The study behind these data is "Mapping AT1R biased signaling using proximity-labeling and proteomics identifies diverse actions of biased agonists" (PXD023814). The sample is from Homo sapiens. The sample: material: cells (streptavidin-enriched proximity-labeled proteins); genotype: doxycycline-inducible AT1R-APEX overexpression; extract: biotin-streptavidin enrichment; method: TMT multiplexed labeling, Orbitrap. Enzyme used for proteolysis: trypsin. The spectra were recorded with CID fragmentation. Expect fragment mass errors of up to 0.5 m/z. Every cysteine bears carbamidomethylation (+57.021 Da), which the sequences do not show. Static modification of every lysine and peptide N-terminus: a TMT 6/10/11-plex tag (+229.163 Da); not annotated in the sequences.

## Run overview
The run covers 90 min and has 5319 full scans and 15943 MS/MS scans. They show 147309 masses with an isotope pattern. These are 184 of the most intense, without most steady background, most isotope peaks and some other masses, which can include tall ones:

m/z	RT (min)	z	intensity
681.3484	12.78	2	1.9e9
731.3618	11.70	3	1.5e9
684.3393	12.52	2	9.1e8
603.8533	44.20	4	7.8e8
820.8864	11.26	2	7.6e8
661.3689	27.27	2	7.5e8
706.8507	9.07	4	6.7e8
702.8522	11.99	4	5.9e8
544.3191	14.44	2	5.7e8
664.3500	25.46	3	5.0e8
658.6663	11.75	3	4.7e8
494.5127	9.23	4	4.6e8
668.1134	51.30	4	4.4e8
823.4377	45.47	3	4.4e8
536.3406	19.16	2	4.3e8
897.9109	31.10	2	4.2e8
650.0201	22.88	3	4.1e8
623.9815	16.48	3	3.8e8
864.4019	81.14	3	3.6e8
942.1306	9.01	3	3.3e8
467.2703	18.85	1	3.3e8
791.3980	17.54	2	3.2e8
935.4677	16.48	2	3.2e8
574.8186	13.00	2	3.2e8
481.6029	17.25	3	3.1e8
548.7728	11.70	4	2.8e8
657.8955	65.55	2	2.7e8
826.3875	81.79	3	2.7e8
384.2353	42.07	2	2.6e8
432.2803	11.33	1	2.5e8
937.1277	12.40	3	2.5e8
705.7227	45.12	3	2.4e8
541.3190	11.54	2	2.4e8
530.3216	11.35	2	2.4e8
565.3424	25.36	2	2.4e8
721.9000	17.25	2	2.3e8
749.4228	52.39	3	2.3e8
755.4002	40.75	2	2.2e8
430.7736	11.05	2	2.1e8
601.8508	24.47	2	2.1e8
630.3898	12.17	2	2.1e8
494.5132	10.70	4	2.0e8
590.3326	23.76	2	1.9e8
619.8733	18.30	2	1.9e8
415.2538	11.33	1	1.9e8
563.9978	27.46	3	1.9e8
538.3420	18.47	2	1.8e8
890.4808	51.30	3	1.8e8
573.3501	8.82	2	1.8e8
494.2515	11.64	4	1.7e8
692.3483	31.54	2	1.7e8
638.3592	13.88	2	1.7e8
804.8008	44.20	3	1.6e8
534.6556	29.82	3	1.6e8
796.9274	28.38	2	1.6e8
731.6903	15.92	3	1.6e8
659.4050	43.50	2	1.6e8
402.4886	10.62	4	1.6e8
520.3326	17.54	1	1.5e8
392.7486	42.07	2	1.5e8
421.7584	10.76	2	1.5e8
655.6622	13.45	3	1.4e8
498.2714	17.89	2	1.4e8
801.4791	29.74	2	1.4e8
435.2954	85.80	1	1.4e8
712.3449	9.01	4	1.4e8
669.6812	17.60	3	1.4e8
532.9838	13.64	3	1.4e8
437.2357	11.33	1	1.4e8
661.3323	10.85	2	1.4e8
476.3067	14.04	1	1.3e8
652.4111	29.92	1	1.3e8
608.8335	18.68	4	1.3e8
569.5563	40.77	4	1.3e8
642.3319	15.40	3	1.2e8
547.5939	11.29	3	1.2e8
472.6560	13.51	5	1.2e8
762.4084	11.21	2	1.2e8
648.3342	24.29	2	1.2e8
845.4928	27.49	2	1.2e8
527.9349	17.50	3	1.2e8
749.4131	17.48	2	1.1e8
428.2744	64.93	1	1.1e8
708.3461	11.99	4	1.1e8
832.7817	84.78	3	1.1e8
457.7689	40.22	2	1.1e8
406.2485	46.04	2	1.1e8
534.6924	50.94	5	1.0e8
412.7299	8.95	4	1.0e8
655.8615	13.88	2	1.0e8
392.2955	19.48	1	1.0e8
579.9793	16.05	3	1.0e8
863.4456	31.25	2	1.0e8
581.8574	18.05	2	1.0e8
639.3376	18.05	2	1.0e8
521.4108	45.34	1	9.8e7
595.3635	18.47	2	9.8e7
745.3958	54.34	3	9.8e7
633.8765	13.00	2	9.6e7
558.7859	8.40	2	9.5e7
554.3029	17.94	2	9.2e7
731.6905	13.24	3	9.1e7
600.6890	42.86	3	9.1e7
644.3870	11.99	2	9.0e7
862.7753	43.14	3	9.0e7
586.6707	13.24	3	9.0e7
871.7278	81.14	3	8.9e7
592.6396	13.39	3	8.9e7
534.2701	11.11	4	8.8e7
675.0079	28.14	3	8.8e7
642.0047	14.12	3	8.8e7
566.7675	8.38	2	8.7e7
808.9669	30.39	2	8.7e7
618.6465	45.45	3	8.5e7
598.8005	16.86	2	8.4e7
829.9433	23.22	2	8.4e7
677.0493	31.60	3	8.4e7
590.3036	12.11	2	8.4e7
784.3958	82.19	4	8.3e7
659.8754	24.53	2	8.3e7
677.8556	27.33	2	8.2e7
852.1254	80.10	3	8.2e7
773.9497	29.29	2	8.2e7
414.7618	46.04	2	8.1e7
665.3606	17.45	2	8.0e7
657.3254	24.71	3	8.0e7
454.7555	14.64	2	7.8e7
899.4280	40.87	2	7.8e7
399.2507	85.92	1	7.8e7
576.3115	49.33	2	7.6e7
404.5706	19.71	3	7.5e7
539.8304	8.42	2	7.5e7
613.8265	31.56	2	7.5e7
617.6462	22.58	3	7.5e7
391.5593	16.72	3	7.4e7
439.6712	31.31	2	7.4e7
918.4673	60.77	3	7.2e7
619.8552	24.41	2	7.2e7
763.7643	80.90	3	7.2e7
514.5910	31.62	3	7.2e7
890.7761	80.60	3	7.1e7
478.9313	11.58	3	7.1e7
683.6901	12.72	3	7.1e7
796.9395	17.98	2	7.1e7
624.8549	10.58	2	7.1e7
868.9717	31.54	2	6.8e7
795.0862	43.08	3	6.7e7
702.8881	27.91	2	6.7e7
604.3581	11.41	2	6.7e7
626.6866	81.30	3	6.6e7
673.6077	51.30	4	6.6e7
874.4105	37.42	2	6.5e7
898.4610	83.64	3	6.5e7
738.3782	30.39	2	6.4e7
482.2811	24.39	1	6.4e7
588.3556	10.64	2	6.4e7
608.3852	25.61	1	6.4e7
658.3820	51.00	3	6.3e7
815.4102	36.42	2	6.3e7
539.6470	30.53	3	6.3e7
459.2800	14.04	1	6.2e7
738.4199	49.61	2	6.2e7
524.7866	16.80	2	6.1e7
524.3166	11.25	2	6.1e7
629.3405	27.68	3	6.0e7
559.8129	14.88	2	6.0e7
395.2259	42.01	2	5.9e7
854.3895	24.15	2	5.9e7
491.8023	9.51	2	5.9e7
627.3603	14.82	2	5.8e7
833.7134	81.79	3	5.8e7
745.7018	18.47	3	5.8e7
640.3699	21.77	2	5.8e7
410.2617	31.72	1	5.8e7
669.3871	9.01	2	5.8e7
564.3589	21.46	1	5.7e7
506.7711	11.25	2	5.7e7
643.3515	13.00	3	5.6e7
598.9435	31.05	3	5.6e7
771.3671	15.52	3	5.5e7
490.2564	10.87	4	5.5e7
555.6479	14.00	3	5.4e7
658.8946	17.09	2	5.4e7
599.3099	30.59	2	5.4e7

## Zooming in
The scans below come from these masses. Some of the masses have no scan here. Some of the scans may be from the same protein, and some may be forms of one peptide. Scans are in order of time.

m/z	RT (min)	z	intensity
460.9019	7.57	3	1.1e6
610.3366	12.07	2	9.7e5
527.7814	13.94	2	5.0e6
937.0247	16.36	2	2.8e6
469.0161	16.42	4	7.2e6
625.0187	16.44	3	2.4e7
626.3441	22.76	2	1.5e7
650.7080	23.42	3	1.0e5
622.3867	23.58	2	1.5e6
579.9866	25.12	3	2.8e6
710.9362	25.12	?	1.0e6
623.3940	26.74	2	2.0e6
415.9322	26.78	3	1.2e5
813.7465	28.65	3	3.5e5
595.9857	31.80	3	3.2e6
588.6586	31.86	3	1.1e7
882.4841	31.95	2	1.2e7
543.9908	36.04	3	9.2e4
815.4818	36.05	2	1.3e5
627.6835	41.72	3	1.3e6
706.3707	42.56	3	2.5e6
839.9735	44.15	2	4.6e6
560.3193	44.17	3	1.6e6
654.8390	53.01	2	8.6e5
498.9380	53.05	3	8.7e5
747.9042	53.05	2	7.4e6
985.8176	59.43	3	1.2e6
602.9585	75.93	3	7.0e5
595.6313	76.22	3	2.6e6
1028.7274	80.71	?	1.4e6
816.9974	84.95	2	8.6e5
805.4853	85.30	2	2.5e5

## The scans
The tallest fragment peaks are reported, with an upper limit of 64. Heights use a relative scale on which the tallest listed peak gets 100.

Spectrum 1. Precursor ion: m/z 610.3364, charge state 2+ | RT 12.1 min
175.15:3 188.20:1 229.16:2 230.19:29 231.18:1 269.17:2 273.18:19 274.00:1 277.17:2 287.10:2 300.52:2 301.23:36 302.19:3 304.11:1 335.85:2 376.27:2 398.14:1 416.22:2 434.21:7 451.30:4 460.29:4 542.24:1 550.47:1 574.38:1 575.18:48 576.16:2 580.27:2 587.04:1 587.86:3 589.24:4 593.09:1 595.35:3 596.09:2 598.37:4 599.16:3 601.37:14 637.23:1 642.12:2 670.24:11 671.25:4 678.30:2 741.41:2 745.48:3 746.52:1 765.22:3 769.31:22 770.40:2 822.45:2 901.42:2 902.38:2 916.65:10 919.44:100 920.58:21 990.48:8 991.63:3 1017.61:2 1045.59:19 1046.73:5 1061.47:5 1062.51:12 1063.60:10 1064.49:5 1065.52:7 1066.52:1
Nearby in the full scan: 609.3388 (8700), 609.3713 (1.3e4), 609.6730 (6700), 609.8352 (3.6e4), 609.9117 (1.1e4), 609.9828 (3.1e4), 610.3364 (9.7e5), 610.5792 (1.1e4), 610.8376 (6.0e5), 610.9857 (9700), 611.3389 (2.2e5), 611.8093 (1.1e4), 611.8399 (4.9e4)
What each peak is:
y1 175.15
a1 273.18
y2-NH3 287.10
b1 301.23
y3-NH3 434.21
y3 451.30
y9(2+) 460.29
parent-H2O(2+) 601.37
b6 670.24
b6 isotope 671.25
y6 678.30
b7 769.31
b7 isotope 770.40
y8 822.45
b8 916.65
y9 919.44
y9 isotope 920.58
b9 1045.59
b9 isotope 1046.73
Putative peptide: APGSGAVFER, very strong

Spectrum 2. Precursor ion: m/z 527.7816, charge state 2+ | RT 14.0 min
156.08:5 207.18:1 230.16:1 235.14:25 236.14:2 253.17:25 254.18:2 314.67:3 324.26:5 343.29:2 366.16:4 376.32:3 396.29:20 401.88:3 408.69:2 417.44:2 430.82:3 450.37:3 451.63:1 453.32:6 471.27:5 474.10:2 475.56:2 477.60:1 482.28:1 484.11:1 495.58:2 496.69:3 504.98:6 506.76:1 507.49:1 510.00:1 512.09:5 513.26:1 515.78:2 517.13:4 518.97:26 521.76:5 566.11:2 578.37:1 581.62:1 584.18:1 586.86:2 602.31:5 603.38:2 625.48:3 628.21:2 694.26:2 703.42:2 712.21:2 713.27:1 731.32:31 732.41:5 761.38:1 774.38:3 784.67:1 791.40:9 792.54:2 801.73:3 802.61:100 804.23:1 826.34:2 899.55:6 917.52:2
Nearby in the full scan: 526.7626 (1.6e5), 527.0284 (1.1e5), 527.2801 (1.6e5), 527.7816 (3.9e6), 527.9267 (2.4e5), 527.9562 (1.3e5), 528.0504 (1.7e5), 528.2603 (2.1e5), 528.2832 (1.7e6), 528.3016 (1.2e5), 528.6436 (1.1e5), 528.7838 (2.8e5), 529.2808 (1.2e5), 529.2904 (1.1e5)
What each peak is:
y1 156.08
y2-H2O 235.14
y2 253.17
y3 324.26
b1 343.29
b2 471.27
parent-H2O(2+) 518.97
b3 602.31
b3 isotope 603.38
y6-H2O 694.26
a4 703.42
y6 712.21
b4 731.32
b4 isotope 732.41
b5 802.61
b6 899.55
Putative peptide: LQMEAPH, very strong

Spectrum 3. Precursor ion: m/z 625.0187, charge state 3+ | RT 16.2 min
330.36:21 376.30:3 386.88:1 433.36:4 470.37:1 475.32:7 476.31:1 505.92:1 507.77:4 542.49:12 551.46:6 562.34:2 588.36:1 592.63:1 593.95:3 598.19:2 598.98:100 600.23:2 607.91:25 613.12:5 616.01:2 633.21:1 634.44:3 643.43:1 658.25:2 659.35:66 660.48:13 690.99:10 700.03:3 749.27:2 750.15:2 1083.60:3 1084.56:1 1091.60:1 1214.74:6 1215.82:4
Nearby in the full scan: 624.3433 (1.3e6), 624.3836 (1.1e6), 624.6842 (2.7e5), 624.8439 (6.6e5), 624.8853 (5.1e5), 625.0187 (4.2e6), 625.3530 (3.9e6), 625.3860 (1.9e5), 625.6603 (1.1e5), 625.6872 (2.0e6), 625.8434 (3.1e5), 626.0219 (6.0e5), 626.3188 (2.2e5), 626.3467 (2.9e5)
What each peak is:
y4(2+) 330.36
y1 376.30
y2 433.36
b9(2+) 507.77
b10-H2O(2+) 542.49
b10(2+) 551.46
y3 562.34
b11-H2O(2+) 598.98
b11(2+) 607.91
y4 659.35
y4 isotope 660.48
b14(2+) 749.27
b10-H2O 1083.60
b11 1214.74
b11 isotope 1215.82
Putative peptide: GSASTPVQGSIPEGK, very strong

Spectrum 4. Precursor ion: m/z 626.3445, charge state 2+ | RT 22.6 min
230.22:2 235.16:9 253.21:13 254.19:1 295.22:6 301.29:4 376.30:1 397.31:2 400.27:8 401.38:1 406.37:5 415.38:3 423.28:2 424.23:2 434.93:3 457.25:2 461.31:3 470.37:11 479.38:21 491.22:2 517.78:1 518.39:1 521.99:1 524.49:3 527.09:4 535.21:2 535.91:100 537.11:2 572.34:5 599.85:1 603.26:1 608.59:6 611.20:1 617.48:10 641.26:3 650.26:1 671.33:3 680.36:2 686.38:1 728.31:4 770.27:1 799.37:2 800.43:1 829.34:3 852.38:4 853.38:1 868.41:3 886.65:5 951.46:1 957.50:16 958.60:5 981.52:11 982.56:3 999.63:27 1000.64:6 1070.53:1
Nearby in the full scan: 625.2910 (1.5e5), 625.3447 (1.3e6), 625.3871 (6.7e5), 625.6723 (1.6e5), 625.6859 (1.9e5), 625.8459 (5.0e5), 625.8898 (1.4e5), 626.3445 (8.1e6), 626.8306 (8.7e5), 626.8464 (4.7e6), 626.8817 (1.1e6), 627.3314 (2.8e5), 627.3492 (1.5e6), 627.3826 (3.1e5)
What each peak is:
y2 295.22
b1 301.29
b2 400.27
b2 isotope 401.38
y4 524.49
parent-H2O(2+) 617.48
b5 641.26
y6-H2O 680.36
b6 728.31
b7 829.34
y8 852.38
y8 isotope 853.38
b8 957.50
b8 isotope 958.60
Putative peptide: AVGPSSTQLY, very strong

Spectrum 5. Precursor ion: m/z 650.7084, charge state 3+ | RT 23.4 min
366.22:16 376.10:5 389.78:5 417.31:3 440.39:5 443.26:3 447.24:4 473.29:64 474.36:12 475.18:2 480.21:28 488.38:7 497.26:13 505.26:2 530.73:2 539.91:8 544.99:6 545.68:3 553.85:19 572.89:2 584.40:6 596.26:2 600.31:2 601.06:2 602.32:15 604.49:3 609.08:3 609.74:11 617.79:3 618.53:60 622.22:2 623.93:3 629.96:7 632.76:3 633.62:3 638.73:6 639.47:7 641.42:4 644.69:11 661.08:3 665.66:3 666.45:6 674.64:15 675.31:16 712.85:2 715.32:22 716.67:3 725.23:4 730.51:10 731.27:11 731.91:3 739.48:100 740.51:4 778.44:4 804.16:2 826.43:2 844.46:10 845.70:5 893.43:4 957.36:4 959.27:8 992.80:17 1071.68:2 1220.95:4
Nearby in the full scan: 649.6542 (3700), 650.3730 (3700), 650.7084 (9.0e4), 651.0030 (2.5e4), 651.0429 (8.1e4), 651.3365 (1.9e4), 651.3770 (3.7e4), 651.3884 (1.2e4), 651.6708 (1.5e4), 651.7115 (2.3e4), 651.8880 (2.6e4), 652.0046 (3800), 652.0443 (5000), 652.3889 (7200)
What each peak is:
b6(2+) 440.39
b2 443.26
y2 473.29
y2 isotope 474.36
b7(2+) 497.26
b8(2+) 553.85
y3-H2O 584.40
y3 602.32
b9-NH3(2+) or b9-H2O(2+) 609.74
b9(2+) 618.53
b4 641.42
parent-H2O(3+) 644.69
b10(2+) 675.31
y4 715.32
b11-H2O(2+) 730.51
b11(2+) 739.48
b5 778.44
y5-H2O 826.43
y5 844.46
y7 1071.68
Putative peptide: NVPTHTNLELEPK, very strong

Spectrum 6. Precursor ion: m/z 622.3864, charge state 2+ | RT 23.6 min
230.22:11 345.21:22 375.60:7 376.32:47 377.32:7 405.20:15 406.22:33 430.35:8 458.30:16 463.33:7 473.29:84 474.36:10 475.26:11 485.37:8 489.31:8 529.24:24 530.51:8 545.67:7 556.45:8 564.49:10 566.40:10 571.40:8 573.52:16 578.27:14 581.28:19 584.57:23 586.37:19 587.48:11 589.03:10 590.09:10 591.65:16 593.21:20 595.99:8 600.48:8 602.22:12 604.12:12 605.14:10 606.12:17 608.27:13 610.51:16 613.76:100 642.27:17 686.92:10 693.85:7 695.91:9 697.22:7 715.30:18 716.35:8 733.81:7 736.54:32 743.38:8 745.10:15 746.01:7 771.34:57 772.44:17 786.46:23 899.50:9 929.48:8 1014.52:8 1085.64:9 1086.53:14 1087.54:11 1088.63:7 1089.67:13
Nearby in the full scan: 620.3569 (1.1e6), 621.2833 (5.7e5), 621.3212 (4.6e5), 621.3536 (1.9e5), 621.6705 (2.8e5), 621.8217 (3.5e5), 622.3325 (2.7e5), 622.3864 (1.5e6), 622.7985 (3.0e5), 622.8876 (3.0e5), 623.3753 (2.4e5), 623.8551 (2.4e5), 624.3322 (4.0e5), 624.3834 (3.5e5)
What each peak is:
b1 345.21
y1 376.32
y1 isotope 377.32
a2 430.35
b2 458.30
y2 473.29
y2 isotope 474.36
b3 529.24
y3 602.22
parent-H2O(2+) 613.76
b4 642.27
y4-H2O 697.22
y4 715.30
y4 isotope 716.35
b5 771.34
b5 isotope 772.44
y5 786.46
y6 899.50
Putative peptide: DIALEPK, very strong

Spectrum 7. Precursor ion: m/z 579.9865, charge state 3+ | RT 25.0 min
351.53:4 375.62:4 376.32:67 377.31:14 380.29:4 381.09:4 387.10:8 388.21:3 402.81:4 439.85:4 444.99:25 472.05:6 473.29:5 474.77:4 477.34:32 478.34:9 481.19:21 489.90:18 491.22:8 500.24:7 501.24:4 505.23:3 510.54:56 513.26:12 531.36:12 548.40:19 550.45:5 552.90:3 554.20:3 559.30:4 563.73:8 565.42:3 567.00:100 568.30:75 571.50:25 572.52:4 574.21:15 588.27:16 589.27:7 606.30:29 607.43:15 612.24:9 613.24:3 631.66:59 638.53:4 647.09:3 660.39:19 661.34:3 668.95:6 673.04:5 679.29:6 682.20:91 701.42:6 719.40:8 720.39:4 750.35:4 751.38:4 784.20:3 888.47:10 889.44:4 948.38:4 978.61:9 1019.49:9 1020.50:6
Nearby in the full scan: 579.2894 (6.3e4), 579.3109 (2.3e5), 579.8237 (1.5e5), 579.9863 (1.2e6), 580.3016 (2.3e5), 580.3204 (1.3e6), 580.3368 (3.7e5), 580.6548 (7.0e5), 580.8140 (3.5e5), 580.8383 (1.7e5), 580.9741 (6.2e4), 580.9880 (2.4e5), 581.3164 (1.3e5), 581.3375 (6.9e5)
What each peak is:
y1 376.32
y1 isotope 377.31
b7(2+) 380.29
b8(2+) 444.99
y2 477.34
y2 isotope 478.34
b9(2+) 510.54
b10(2+) 567.00
parent-H2O(3+) 574.21
y3-H2O 588.27
y3-H2O isotope 589.27
y3 606.30
y3 isotope 607.43
b11(2+) 631.66
y11(2+) 668.95
b12(2+) 682.20
y4-H2O 701.42
b8 888.47
b8 isotope 889.44
b9 1019.49
b9 isotope 1020.50
Putative peptide: ATGASAAEMIETK, very strong

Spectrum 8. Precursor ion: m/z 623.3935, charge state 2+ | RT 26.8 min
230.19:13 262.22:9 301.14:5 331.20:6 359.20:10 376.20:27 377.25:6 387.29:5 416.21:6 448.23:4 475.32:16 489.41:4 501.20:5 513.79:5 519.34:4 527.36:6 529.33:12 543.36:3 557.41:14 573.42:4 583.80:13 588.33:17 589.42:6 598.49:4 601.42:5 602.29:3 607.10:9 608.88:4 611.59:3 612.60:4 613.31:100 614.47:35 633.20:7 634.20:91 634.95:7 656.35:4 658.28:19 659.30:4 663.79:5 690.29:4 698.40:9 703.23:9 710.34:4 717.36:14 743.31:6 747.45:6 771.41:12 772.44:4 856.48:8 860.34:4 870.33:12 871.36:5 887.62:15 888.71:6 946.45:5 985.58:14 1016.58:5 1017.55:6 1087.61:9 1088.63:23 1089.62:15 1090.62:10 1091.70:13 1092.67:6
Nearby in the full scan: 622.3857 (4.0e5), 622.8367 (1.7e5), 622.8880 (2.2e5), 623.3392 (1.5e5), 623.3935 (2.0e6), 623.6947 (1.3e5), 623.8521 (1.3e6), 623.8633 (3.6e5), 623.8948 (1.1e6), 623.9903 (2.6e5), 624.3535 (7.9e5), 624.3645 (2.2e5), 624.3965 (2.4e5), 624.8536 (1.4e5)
What each peak is:
a1 331.20
b1 359.20
y1 376.20
y1 isotope 377.25
b2 416.21
y2 475.32
a3 501.20
b3 529.33
y3 588.33
y3 isotope 589.42
b4 658.28
b4 isotope 659.30
y4 717.36
b5 771.41
b5 isotope 772.44
b6 870.33
b6 isotope 871.36
y6 887.62
y6 isotope 888.71
Putative peptide: EGLEIVK, strong

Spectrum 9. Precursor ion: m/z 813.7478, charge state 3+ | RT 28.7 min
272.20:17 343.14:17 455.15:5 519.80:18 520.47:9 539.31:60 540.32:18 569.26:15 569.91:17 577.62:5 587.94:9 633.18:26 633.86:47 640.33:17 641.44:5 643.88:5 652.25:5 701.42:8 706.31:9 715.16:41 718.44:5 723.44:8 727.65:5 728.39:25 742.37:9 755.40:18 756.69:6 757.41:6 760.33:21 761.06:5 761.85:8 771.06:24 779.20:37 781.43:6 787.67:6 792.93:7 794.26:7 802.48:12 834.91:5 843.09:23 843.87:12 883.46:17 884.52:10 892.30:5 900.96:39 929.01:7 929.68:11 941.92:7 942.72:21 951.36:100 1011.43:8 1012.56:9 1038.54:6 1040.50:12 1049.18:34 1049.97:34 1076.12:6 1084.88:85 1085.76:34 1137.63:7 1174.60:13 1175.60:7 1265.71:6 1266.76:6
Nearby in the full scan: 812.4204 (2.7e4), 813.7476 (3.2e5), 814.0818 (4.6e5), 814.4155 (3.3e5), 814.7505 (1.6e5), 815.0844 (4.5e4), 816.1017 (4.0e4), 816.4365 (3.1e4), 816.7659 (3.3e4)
What each peak is:
y2 272.20
y3 343.14
b5(2+) 455.15
b6(2+) 519.80
y5 539.31
y5 isotope 540.32
b7(2+) 569.26
y10(2+) 587.94
b8(2+) 633.18
y6 640.33
y6 isotope 641.44
y12(2+) 701.42
b9(2+) 715.16
b4 723.44
y7 755.40
b10(2+) 779.20
b11(2+) 843.09
y8 883.46
y8 isotope 884.52
b13-H2O(2+) 941.92
b13(2+) 951.36
y9 1011.43
b6 1038.54
b15(2+) or y17(2+) 1049.18
b16(2+) 1084.88
b7 1137.63
y10 1174.60
y10 isotope 1175.60
b8 1265.71
b8 isotope 1266.76
Putative peptide: LHQDWEVQYQQDTPVAPR, very strong

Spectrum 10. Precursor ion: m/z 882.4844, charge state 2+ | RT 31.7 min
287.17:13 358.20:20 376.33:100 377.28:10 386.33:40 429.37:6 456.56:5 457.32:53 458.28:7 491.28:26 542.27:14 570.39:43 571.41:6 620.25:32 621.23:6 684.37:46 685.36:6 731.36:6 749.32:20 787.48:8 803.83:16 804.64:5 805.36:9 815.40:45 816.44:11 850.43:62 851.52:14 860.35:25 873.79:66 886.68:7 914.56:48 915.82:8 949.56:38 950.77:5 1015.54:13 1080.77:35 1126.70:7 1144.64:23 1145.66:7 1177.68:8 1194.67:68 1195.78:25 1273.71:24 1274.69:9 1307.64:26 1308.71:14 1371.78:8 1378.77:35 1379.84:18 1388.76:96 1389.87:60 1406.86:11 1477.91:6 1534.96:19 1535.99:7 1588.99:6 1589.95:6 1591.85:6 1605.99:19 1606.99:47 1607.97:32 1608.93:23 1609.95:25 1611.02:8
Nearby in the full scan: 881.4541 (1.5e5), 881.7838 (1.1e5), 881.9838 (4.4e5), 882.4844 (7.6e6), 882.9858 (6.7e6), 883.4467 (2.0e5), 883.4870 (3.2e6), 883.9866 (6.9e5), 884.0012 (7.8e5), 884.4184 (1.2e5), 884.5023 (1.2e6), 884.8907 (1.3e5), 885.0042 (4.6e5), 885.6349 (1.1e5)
What each peak is:
b1 287.17
a2 or y1-H2O 358.20
y1 376.33
y1 isotope 377.28
b2 386.33
a3 429.37
b3 457.32
b3 isotope 458.28
y2 491.28
a4 542.27
b4 570.39
b4 isotope 571.41
y3 620.25
y3 isotope 621.23
b5 684.37
b5 isotope 685.36
y4-H2O 731.36
y4 749.32
a6 787.48
b6 815.40
b6 isotope 816.44
y5 850.43
y5 isotope 851.52
parent-H2O(2+) 873.79
a7 886.68
b7 914.56
y6 949.56
b8 1015.54
b9-H2O 1126.70
b9 1144.64
b9 isotope 1145.66
y8-NH3 1177.68
y8 1194.67
y8 isotope 1195.78
b10 1273.71
b10 isotope 1274.69
y9 1307.64
y9 isotope 1308.71
b11-NH3 1371.78
y10 1378.77
y10 isotope 1379.84
b11 1388.76
b11 isotope 1389.87
y11 1477.91
Putative peptide: GVAINMVTEEDK, very strong

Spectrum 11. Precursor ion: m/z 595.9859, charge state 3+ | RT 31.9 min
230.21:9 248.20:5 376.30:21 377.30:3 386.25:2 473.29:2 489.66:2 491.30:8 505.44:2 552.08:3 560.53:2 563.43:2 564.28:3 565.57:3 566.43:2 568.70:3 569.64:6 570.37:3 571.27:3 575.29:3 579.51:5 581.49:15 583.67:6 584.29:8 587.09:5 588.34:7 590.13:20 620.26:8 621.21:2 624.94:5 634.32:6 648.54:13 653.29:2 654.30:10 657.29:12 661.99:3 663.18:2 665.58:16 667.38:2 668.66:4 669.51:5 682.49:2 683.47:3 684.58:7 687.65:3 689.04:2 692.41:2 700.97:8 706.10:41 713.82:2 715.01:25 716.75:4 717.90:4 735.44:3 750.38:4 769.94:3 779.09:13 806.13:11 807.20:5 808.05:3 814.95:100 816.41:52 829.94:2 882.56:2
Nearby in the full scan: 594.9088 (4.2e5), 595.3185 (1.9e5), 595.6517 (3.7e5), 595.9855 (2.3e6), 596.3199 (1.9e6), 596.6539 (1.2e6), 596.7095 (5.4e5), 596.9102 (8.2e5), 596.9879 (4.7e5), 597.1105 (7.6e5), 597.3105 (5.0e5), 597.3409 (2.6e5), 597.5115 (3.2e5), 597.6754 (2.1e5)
Against scan 10, the neutral mass is about 21.98 Da heavier. Recurring here: that scan's b4, b5, y1, y2 and y3.
What each peak is:
y1 376.30
y1 isotope 377.30
y2 491.30
b4 570.37
parent-H2O(3+) 590.13
y3 620.26
y3 isotope 621.21
b10(2+) 648.54
y9(2+) 665.58
b5 684.58
b11(2+) 706.10
Putative peptide: GVAINMVTEEDK, carrying a sodium ion in place of a proton (+21.982 Da) at an undetermined site, strong

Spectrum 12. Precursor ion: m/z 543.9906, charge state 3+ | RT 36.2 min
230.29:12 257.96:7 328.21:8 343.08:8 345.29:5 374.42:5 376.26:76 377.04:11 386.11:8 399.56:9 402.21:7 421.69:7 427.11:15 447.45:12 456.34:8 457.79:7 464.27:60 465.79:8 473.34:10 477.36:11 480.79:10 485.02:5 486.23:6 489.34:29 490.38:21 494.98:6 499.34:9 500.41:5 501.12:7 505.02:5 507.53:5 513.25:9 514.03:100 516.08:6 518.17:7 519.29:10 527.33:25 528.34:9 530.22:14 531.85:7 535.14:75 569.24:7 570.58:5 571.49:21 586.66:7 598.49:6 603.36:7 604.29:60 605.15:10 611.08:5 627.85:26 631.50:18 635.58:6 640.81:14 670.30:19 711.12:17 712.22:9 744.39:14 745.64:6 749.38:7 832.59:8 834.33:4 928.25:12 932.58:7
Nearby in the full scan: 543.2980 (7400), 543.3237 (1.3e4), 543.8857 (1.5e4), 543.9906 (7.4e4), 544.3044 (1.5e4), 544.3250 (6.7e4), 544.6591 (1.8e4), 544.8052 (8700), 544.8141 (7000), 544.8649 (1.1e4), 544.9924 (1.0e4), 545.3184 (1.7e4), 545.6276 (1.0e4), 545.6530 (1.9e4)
What each peak is:
y1 376.26
b6(2+) 464.27
y6(2+) 480.79
y2 489.34
b7(2+) 514.03
y7(2+) 530.22
b8(2+) or b3 571.49
y3 604.29
y3 isotope 605.15
b9(2+) 627.85
b4 670.30
y5 832.59
Putative peptide: NNLVQEVDLK, very strong

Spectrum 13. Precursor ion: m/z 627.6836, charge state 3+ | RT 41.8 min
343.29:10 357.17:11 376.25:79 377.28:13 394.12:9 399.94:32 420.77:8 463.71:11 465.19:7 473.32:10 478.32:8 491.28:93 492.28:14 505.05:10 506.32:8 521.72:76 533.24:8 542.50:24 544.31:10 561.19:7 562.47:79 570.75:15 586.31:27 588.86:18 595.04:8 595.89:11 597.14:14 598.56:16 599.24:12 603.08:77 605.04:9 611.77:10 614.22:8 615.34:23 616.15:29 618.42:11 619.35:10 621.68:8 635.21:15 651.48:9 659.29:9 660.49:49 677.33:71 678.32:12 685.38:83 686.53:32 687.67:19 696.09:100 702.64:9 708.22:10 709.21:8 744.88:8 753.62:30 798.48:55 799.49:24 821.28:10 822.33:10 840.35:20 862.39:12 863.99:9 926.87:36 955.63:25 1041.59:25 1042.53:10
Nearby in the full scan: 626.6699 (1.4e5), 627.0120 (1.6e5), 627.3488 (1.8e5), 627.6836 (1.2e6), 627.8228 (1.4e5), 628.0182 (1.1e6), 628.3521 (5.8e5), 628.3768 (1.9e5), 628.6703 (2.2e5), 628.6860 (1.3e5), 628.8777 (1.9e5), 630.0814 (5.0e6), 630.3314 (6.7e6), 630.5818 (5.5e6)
What each peak is:
y1 376.25
y1 isotope 377.28
b6(2+) 399.94
y5(2+) 420.77
b7(2+) 463.71
b3 or y2-H2O 473.32
y6(2+) 478.32
y2 491.28
y2 isotope 492.28
b8(2+) 521.72
y7-H2O(2+) 533.24
y7(2+) 542.50
y3-H2O 544.31
y3 562.47
b4 586.31
y8(2+) 599.24
b9(2+) 603.08
parent-H2O(3+) 621.68
b10-H2O(2+) 651.48
y4-H2O 659.29
b10(2+) 660.49
y4 677.33
y4 isotope 678.32
b5 685.38
b5 isotope 686.53
b11(2+) 696.09
b12(2+) 753.62
b6 798.48
b6 isotope 799.49
y5 840.35
b8 1041.59
b8 isotope 1042.53
Putative peptide: SVGLVIQDYDADK, very strong

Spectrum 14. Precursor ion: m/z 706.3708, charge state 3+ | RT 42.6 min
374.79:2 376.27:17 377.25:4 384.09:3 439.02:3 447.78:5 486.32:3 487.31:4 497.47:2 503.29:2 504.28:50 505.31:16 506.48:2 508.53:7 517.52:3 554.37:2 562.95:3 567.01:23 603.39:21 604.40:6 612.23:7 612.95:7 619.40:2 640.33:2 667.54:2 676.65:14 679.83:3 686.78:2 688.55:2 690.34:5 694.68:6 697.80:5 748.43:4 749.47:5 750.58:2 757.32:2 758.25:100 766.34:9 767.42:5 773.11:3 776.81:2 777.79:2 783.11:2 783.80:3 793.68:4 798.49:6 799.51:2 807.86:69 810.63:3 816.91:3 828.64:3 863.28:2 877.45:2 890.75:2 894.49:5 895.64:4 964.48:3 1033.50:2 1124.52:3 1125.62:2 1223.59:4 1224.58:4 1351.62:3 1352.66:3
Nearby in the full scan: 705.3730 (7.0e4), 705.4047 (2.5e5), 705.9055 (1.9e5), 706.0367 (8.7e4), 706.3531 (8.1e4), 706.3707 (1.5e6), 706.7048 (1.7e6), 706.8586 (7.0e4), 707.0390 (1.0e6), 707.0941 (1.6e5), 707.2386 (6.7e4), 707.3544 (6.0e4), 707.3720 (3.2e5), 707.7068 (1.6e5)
What each peak is:
y1 376.27
y1 isotope 377.25
y5(2+) 447.78
y2-H2O 486.32
y2-NH3 487.31
y6(2+) 497.47
y2 504.28
y2 isotope 505.31
y3 603.39
y3 isotope 604.40
b8(2+) 612.23
b3 619.40
b9(2+) or y9-H2O(2+) 676.65
b10(2+) 758.25
y4 766.34
y4 isotope 767.42
b11(2+) 807.86
y5 894.49
b6 964.48
b7 1124.52
b7 isotope 1125.62
b8 1223.59
b9 1351.62
y9-NH3 1352.66
Putative peptide: EFLEDTCVQYVQK, very strong

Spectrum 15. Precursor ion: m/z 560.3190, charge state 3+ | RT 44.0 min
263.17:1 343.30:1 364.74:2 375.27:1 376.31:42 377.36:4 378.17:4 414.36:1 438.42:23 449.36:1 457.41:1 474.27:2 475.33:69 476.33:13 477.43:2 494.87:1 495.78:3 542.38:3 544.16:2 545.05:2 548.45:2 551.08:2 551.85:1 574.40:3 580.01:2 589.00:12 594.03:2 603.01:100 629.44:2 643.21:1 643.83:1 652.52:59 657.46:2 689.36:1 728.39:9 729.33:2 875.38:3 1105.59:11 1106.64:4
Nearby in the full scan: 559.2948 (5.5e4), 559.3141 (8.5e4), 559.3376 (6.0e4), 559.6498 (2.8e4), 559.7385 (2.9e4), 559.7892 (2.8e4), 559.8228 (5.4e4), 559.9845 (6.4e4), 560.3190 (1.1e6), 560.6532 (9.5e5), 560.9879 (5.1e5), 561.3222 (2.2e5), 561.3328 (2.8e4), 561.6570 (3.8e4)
What each peak is:
y1 376.31
y1 isotope 377.36
b6(2+) 438.42
y2 475.33
b7(2+) 495.78
b3 542.38
y3 574.40
b9(2+) 603.01
b10(2+) 652.52
b5 728.39
b5 isotope 729.33
b6 875.38
b8 1105.59
b8 isotope 1106.64
Putative peptide: IAQDAFDDVVK, very strong

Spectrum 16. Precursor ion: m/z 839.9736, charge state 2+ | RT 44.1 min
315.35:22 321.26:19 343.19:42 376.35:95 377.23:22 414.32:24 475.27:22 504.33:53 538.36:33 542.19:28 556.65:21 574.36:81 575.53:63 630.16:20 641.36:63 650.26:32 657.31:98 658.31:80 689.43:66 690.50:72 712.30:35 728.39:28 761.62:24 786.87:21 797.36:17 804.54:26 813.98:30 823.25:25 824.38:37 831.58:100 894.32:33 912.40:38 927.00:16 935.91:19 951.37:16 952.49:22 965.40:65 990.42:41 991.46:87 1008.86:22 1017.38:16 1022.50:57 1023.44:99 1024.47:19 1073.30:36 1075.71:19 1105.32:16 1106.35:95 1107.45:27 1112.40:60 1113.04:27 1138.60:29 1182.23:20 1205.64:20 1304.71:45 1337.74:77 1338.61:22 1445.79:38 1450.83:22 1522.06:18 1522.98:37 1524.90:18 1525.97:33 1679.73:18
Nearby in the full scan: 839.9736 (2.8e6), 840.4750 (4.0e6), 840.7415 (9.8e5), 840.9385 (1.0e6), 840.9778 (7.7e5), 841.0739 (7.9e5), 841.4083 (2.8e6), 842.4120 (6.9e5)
Same neutral mass as scan 15, in a different charge state and at about the same time. Shared peaks include scan 15's b3, b5, y1, y2 and y3.
What each peak is:
a1 315.35
b1 343.19
y1 376.35
y1 isotope 377.23
b2 414.32
y2 475.27
b3 542.19
y3 574.36
b4 657.31
y4 689.43
b5 728.39
y5 804.54
y6 951.37
b7 990.42
y7 1022.50
Putative peptide: IAQDAFDDVVK, very strong

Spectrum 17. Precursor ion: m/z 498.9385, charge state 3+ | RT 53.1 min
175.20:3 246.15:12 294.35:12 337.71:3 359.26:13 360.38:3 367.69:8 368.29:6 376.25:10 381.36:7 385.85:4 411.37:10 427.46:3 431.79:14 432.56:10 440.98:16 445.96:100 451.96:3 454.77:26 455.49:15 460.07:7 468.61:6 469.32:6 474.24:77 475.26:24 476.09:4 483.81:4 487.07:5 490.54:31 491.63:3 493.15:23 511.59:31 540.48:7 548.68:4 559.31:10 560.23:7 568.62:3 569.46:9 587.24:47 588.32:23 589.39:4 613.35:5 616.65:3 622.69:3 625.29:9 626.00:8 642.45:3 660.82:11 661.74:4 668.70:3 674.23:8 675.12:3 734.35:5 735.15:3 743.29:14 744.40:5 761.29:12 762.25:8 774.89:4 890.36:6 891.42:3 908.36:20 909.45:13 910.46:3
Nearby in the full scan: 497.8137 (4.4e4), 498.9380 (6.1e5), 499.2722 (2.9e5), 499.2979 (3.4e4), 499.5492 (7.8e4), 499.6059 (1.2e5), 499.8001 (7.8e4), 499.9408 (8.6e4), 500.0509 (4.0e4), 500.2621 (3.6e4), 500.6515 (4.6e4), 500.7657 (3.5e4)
What each peak is:
y1 175.20
y2 246.15
y5(2+) 294.35
y3 or b1 359.26
y6(2+) 367.69
b5(2+) 381.36
y7(2+) 411.37
b6-H2O(2+) 445.96
b6(2+) 454.77
y4 474.24
y4 isotope 475.26
parent-H2O(3+) 493.15
b7(2+) 511.59
b3 559.31
y5 587.24
y5 isotope 588.32
b9(2+) 625.29
b10(2+) 660.82
b4 674.23
b4 isotope 675.12
y6 734.35
y6 isotope 735.15
b5-H2O 743.29
b5-H2O isotope 744.40
b5 761.29
b6 908.36
b6 isotope 909.45
Putative peptide: ETVDSFLDLAR, very strong

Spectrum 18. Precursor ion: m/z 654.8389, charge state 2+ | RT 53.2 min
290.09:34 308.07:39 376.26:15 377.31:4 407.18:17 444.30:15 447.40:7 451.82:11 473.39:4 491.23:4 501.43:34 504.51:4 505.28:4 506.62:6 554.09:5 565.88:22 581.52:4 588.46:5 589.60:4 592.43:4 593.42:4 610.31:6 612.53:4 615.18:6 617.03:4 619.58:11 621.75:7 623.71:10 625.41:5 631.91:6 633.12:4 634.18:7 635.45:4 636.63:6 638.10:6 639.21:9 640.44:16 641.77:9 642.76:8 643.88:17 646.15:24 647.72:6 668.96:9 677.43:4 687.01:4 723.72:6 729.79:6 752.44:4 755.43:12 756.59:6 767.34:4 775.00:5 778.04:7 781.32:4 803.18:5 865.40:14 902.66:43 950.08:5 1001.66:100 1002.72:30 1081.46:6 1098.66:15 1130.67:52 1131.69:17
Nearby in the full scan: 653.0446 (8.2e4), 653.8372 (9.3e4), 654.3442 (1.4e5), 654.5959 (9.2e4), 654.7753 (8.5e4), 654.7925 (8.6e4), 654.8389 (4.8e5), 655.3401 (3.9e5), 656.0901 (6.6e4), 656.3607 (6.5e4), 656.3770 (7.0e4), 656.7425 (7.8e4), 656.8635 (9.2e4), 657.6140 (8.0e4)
What each peak is:
y2-H2O 290.09
y2 308.07
y3 407.18
b2 444.30
b4 640.44
parent-H2O(2+) 646.15
b5 755.43
b5 isotope 756.59
y7 865.40
b6 902.66
b7 1001.66
b7 isotope 1002.72
b8 1130.67
b8 isotope 1131.69
Putative peptide: TLPVDFVEC, very strong

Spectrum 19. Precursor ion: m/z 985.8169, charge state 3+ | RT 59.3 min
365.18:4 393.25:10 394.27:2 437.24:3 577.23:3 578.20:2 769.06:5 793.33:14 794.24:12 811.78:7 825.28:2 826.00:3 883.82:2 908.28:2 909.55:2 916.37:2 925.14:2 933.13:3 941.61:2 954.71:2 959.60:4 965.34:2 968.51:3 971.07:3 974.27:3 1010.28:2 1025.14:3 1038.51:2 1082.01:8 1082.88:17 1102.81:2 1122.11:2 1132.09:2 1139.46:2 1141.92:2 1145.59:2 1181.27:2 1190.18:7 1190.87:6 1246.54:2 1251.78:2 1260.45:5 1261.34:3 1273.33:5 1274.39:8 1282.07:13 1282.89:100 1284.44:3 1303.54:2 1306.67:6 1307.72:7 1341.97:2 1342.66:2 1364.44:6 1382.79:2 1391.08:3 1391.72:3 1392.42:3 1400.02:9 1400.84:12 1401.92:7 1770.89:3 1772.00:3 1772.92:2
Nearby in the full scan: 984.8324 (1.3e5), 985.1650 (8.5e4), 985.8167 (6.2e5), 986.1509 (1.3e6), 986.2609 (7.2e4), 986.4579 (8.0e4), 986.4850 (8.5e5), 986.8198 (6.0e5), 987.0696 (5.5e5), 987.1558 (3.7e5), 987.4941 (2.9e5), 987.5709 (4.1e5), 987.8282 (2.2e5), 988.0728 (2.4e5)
What each peak is:
a1 365.18
b1 393.25
b1 isotope 394.27
y3 437.24
b3 577.23
y6 793.33
b7 959.60
b19(2+) 1082.01
y21(2+) 1141.92
b9 1145.59
y22(2+) 1190.18
b22(2+) 1260.45
y24-H2O(2+) 1273.33
y24(2+) 1282.07
b11 1303.54
b23(2+) 1341.97
b12 1400.84
b12 isotope 1401.92
Putative peptide: YPSPPMGSVSAPNLPTAEDNLEYVR plus a sodium ion in place of a proton (+21.982 Da), site not determined, weak

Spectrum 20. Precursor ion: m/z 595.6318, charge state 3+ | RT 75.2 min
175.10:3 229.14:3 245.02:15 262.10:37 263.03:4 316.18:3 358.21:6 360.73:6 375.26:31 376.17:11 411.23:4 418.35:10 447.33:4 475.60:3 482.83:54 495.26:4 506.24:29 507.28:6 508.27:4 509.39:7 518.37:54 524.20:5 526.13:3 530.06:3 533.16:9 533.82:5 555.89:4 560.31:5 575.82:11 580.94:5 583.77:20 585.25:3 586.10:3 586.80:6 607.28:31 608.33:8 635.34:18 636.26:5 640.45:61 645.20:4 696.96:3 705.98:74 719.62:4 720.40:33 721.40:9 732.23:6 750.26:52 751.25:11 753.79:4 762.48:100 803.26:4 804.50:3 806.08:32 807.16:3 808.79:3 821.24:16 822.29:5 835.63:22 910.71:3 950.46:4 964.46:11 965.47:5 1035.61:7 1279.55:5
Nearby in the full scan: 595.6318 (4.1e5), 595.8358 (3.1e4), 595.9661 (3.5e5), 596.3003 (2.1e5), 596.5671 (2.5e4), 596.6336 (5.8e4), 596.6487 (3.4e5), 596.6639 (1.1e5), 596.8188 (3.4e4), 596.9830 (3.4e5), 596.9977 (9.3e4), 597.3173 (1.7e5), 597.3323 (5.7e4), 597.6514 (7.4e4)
What each peak is:
y1 175.10
y2-NH3 245.02
y2 262.10
y3-NH3 358.21
y3 375.26
y3 isotope 376.17
y7(2+) 411.23
b5(2+) 418.35
y8(2+) 475.60
b6(2+) 482.83
y4 506.24
y4 isotope 507.28
b2 508.27
b7-H2O(2+) 509.39
b7(2+) 518.37
y9-H2O(2+) 524.20
y9(2+) 533.16
b8(2+) 575.82
b3 607.28
b3 isotope 608.33
y5 635.34
y5 isotope 636.26
b9(2+) 640.45
b10-H2O(2+) 696.96
b10(2+) 705.98
b4 720.40
b4 isotope 721.40
y6 750.26
y6 isotope 751.25
b11(2+) 762.48
b12(2+) 806.08
y7 821.24
y7 isotope 822.29
y8 950.46
b6 964.46
b6 isotope 965.47
b7 1035.61
b9 1279.55
Putative peptide: MFVLDEADEMLSR, very strong

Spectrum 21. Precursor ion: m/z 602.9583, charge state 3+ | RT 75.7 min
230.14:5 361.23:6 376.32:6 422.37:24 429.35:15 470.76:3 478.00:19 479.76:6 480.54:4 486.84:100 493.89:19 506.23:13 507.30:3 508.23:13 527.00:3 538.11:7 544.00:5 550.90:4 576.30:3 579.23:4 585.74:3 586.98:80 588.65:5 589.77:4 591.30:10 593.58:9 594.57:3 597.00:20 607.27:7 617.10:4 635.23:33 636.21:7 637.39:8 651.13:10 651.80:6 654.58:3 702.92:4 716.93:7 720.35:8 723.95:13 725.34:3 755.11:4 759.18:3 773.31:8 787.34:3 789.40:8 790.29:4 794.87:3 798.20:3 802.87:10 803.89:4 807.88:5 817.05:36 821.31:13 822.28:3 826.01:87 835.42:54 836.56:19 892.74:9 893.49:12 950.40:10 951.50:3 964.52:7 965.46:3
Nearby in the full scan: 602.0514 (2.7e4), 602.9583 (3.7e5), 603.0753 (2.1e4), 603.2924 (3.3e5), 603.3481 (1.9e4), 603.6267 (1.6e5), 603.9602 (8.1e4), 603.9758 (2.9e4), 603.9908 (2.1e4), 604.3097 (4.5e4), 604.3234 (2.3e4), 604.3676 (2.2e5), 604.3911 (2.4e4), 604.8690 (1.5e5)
Relative to scan 20, the neutral mass is about 21.98 Da heavier. Recurring here: that scan's b2, b3, b4, b6, y4 and y5. Moved by the same mass, divided by the ion's charge: scan 20's b8(2+) to 586.98, b9(2+) to 651.13, b11(2+) to 773.31, b12(2+) to 817.05, y7(2+) to 422.37.
What each peak is:
b1 361.23
y7(2+) 422.37
y8(2+) 486.84
y4 506.23
y4 isotope 507.30
b2 508.23
a3 579.23
b8(2+) 586.98
parent-H2O(3+) 597.00
b3 607.27
y5 635.23
y5 isotope 636.21
b9(2+) 651.13
b4 720.35
y12(2+) 723.95
b11(2+) 773.31
b12(2+) 817.05
b5 835.42
b5 isotope 836.56
b6 964.52
b6 isotope 965.46
Putative peptide: MFVLDEADEMLSR and a sodium ion in place of a proton (+21.982 Da), position not fixed by the fragments, strong

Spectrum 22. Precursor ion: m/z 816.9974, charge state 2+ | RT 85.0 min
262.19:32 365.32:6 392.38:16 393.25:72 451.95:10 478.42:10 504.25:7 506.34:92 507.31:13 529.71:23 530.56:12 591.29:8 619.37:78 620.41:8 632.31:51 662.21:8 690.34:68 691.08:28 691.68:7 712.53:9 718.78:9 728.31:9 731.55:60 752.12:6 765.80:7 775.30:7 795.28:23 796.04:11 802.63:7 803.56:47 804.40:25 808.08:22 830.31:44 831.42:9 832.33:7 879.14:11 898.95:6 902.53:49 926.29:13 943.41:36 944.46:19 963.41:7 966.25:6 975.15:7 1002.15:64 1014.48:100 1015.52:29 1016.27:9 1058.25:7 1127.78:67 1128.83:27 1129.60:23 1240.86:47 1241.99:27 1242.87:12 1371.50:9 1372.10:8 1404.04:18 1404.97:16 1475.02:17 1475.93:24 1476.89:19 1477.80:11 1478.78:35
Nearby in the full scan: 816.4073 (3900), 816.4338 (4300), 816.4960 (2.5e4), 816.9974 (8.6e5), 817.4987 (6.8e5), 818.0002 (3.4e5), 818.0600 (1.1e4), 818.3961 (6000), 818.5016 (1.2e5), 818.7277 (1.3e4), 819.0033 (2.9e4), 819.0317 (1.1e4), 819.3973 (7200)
What each peak is:
y2 262.19
a1 365.32
b1 393.25
a2 478.42
y4 504.25
b2 506.34
b2 isotope 507.31
a3 591.29
b3 619.37
b3 isotope 620.41
y6 632.31
b4 690.34
y7 731.55
b5 803.56
b5 isotope 804.40
parent-H2O(2+) 808.08
y8 830.31
y8 isotope 831.42
b6 902.53
y9 943.41
y9 isotope 944.46
y10 1014.48
y10 isotope 1015.52
y11 1127.78
y11 isotope 1128.83
y12 1240.86
y12 isotope 1241.99
Putative peptide: YLIALVVGALESR, very strong

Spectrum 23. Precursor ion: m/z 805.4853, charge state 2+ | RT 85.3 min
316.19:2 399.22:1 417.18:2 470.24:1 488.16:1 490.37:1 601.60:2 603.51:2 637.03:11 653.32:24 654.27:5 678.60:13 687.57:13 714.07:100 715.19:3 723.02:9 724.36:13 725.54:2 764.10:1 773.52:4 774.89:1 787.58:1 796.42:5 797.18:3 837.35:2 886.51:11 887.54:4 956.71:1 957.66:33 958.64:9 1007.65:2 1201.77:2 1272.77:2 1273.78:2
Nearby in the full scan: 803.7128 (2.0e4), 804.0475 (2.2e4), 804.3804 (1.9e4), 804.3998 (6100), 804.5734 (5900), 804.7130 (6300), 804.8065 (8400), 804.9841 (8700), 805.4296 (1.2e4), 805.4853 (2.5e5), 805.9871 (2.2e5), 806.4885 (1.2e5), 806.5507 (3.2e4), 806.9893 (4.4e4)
What each peak is:
b2 490.37
b3 603.51
y6 653.32
y6 isotope 654.27
y7 724.36
y7 isotope 725.54
b5 773.52
parent-H2O(2+) 796.42
b6 886.51
b6 isotope 887.54
b7 957.66
b7 isotope 958.64
b9 1201.77
b10 1272.77
b10 isotope 1273.78
Putative peptide: FLLGLLAPFATAF, very strong

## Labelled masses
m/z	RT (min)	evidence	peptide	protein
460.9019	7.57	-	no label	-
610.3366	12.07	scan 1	APGSGAVFER	CEP85
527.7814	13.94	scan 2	LQMEAPH	EIF4A1
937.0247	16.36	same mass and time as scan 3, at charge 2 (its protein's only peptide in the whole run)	GSASTPVQGSIPEGK	AGFG2 (rests on one peptide)
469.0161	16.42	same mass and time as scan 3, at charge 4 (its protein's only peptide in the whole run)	GSASTPVQGSIPEGK	AGFG2 (rests on one peptide)
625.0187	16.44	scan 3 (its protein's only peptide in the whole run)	GSASTPVQGSIPEGK	AGFG2 (rests on one peptide)
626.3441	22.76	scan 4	AVGPSSTQLY	CYFIP1
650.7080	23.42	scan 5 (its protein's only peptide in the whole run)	NVPTHTNLELEPK	SLC16A6 (rests on one peptide)
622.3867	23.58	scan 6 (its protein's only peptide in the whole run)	DIALEPK	TMF1 (rests on one peptide)
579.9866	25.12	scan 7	ATGASAAEMIETK	ANKS1A
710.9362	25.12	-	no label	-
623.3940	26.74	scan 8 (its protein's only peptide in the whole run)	EGLEIVK	XRCC5 (rests on one peptide)
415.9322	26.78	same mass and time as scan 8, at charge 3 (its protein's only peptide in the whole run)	EGLEIVK	XRCC5 (rests on one peptide)
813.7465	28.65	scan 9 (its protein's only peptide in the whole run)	LHQDWEVQYQQDTPVAPR	YIF1B (rests on one peptide)
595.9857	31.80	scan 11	GVAINMVTEEDK with a sodium ion in place of a proton (+21.982 Da) (unlocalised)	EIF4A1
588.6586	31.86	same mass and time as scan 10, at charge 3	GVAINMVTEEDK	EIF4A1
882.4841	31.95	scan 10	GVAINMVTEEDK	EIF4A1
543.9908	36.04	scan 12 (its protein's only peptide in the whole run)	NNLVQEVDLK	LRP2 (rests on one peptide)
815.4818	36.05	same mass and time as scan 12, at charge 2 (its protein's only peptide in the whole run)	NNLVQEVDLK	LRP2 (rests on one peptide)
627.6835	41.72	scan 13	SVGLVIQDYDADK	CPNE3
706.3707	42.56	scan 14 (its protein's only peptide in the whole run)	EFLEDTCVQYVQK	PROCR (rests on one peptide)
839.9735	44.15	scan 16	IAQDAFDDVVK	FMNL2
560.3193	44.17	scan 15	IAQDAFDDVVK	FMNL2
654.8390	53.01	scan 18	TLPVDFVEC	FMNL2 (or a close relative)
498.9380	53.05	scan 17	ETVDSFLDLAR	SLC1A4
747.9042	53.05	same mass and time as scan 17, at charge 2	ETVDSFLDLAR	SLC1A4
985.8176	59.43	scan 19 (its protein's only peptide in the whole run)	YPSPPMGSVSAPNLPTAEDNLEYVR with a sodium ion in place of a proton (+21.982 Da) (unlocalised) (only a guess)	CRKL, if the peptide is right (rests on one peptide)
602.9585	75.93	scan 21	MFVLDEADEMLSR with a sodium ion in place of a proton (+21.982 Da); the site is not settled	EIF4A1 (or a close relative)
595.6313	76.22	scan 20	MFVLDEADEMLSR	EIF4A1 (or a close relative)
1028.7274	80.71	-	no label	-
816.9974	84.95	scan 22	YLIALVVGALESR	LTA4H
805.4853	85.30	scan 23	FLLGLLAPFATAF	SLC1A4

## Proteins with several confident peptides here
- Scans 2, 10, 11, 20 and 21: 3 peptides of Eukaryotic initiation factor 4A-I (EIF4A1, P60842). These scans cover residues 147-153, 178-190 and 370-381 of its 406 residues. 1 of the peptides could also come from a close relative.
- Scans 15, 16 and 18: 2 peptides of Formin-like protein 2 (FMNL2, Q96PY5). These scans cover residues 727-735 and 946-956 of its 1086 residues. 1 of the peptides could also come from a close relative.
- Scans 17 and 23: 2 peptides of Neutral amino acid transporter A (SLC1A4, P43007). These scans cover residues 166-176 and 328-340 of its 532 residues.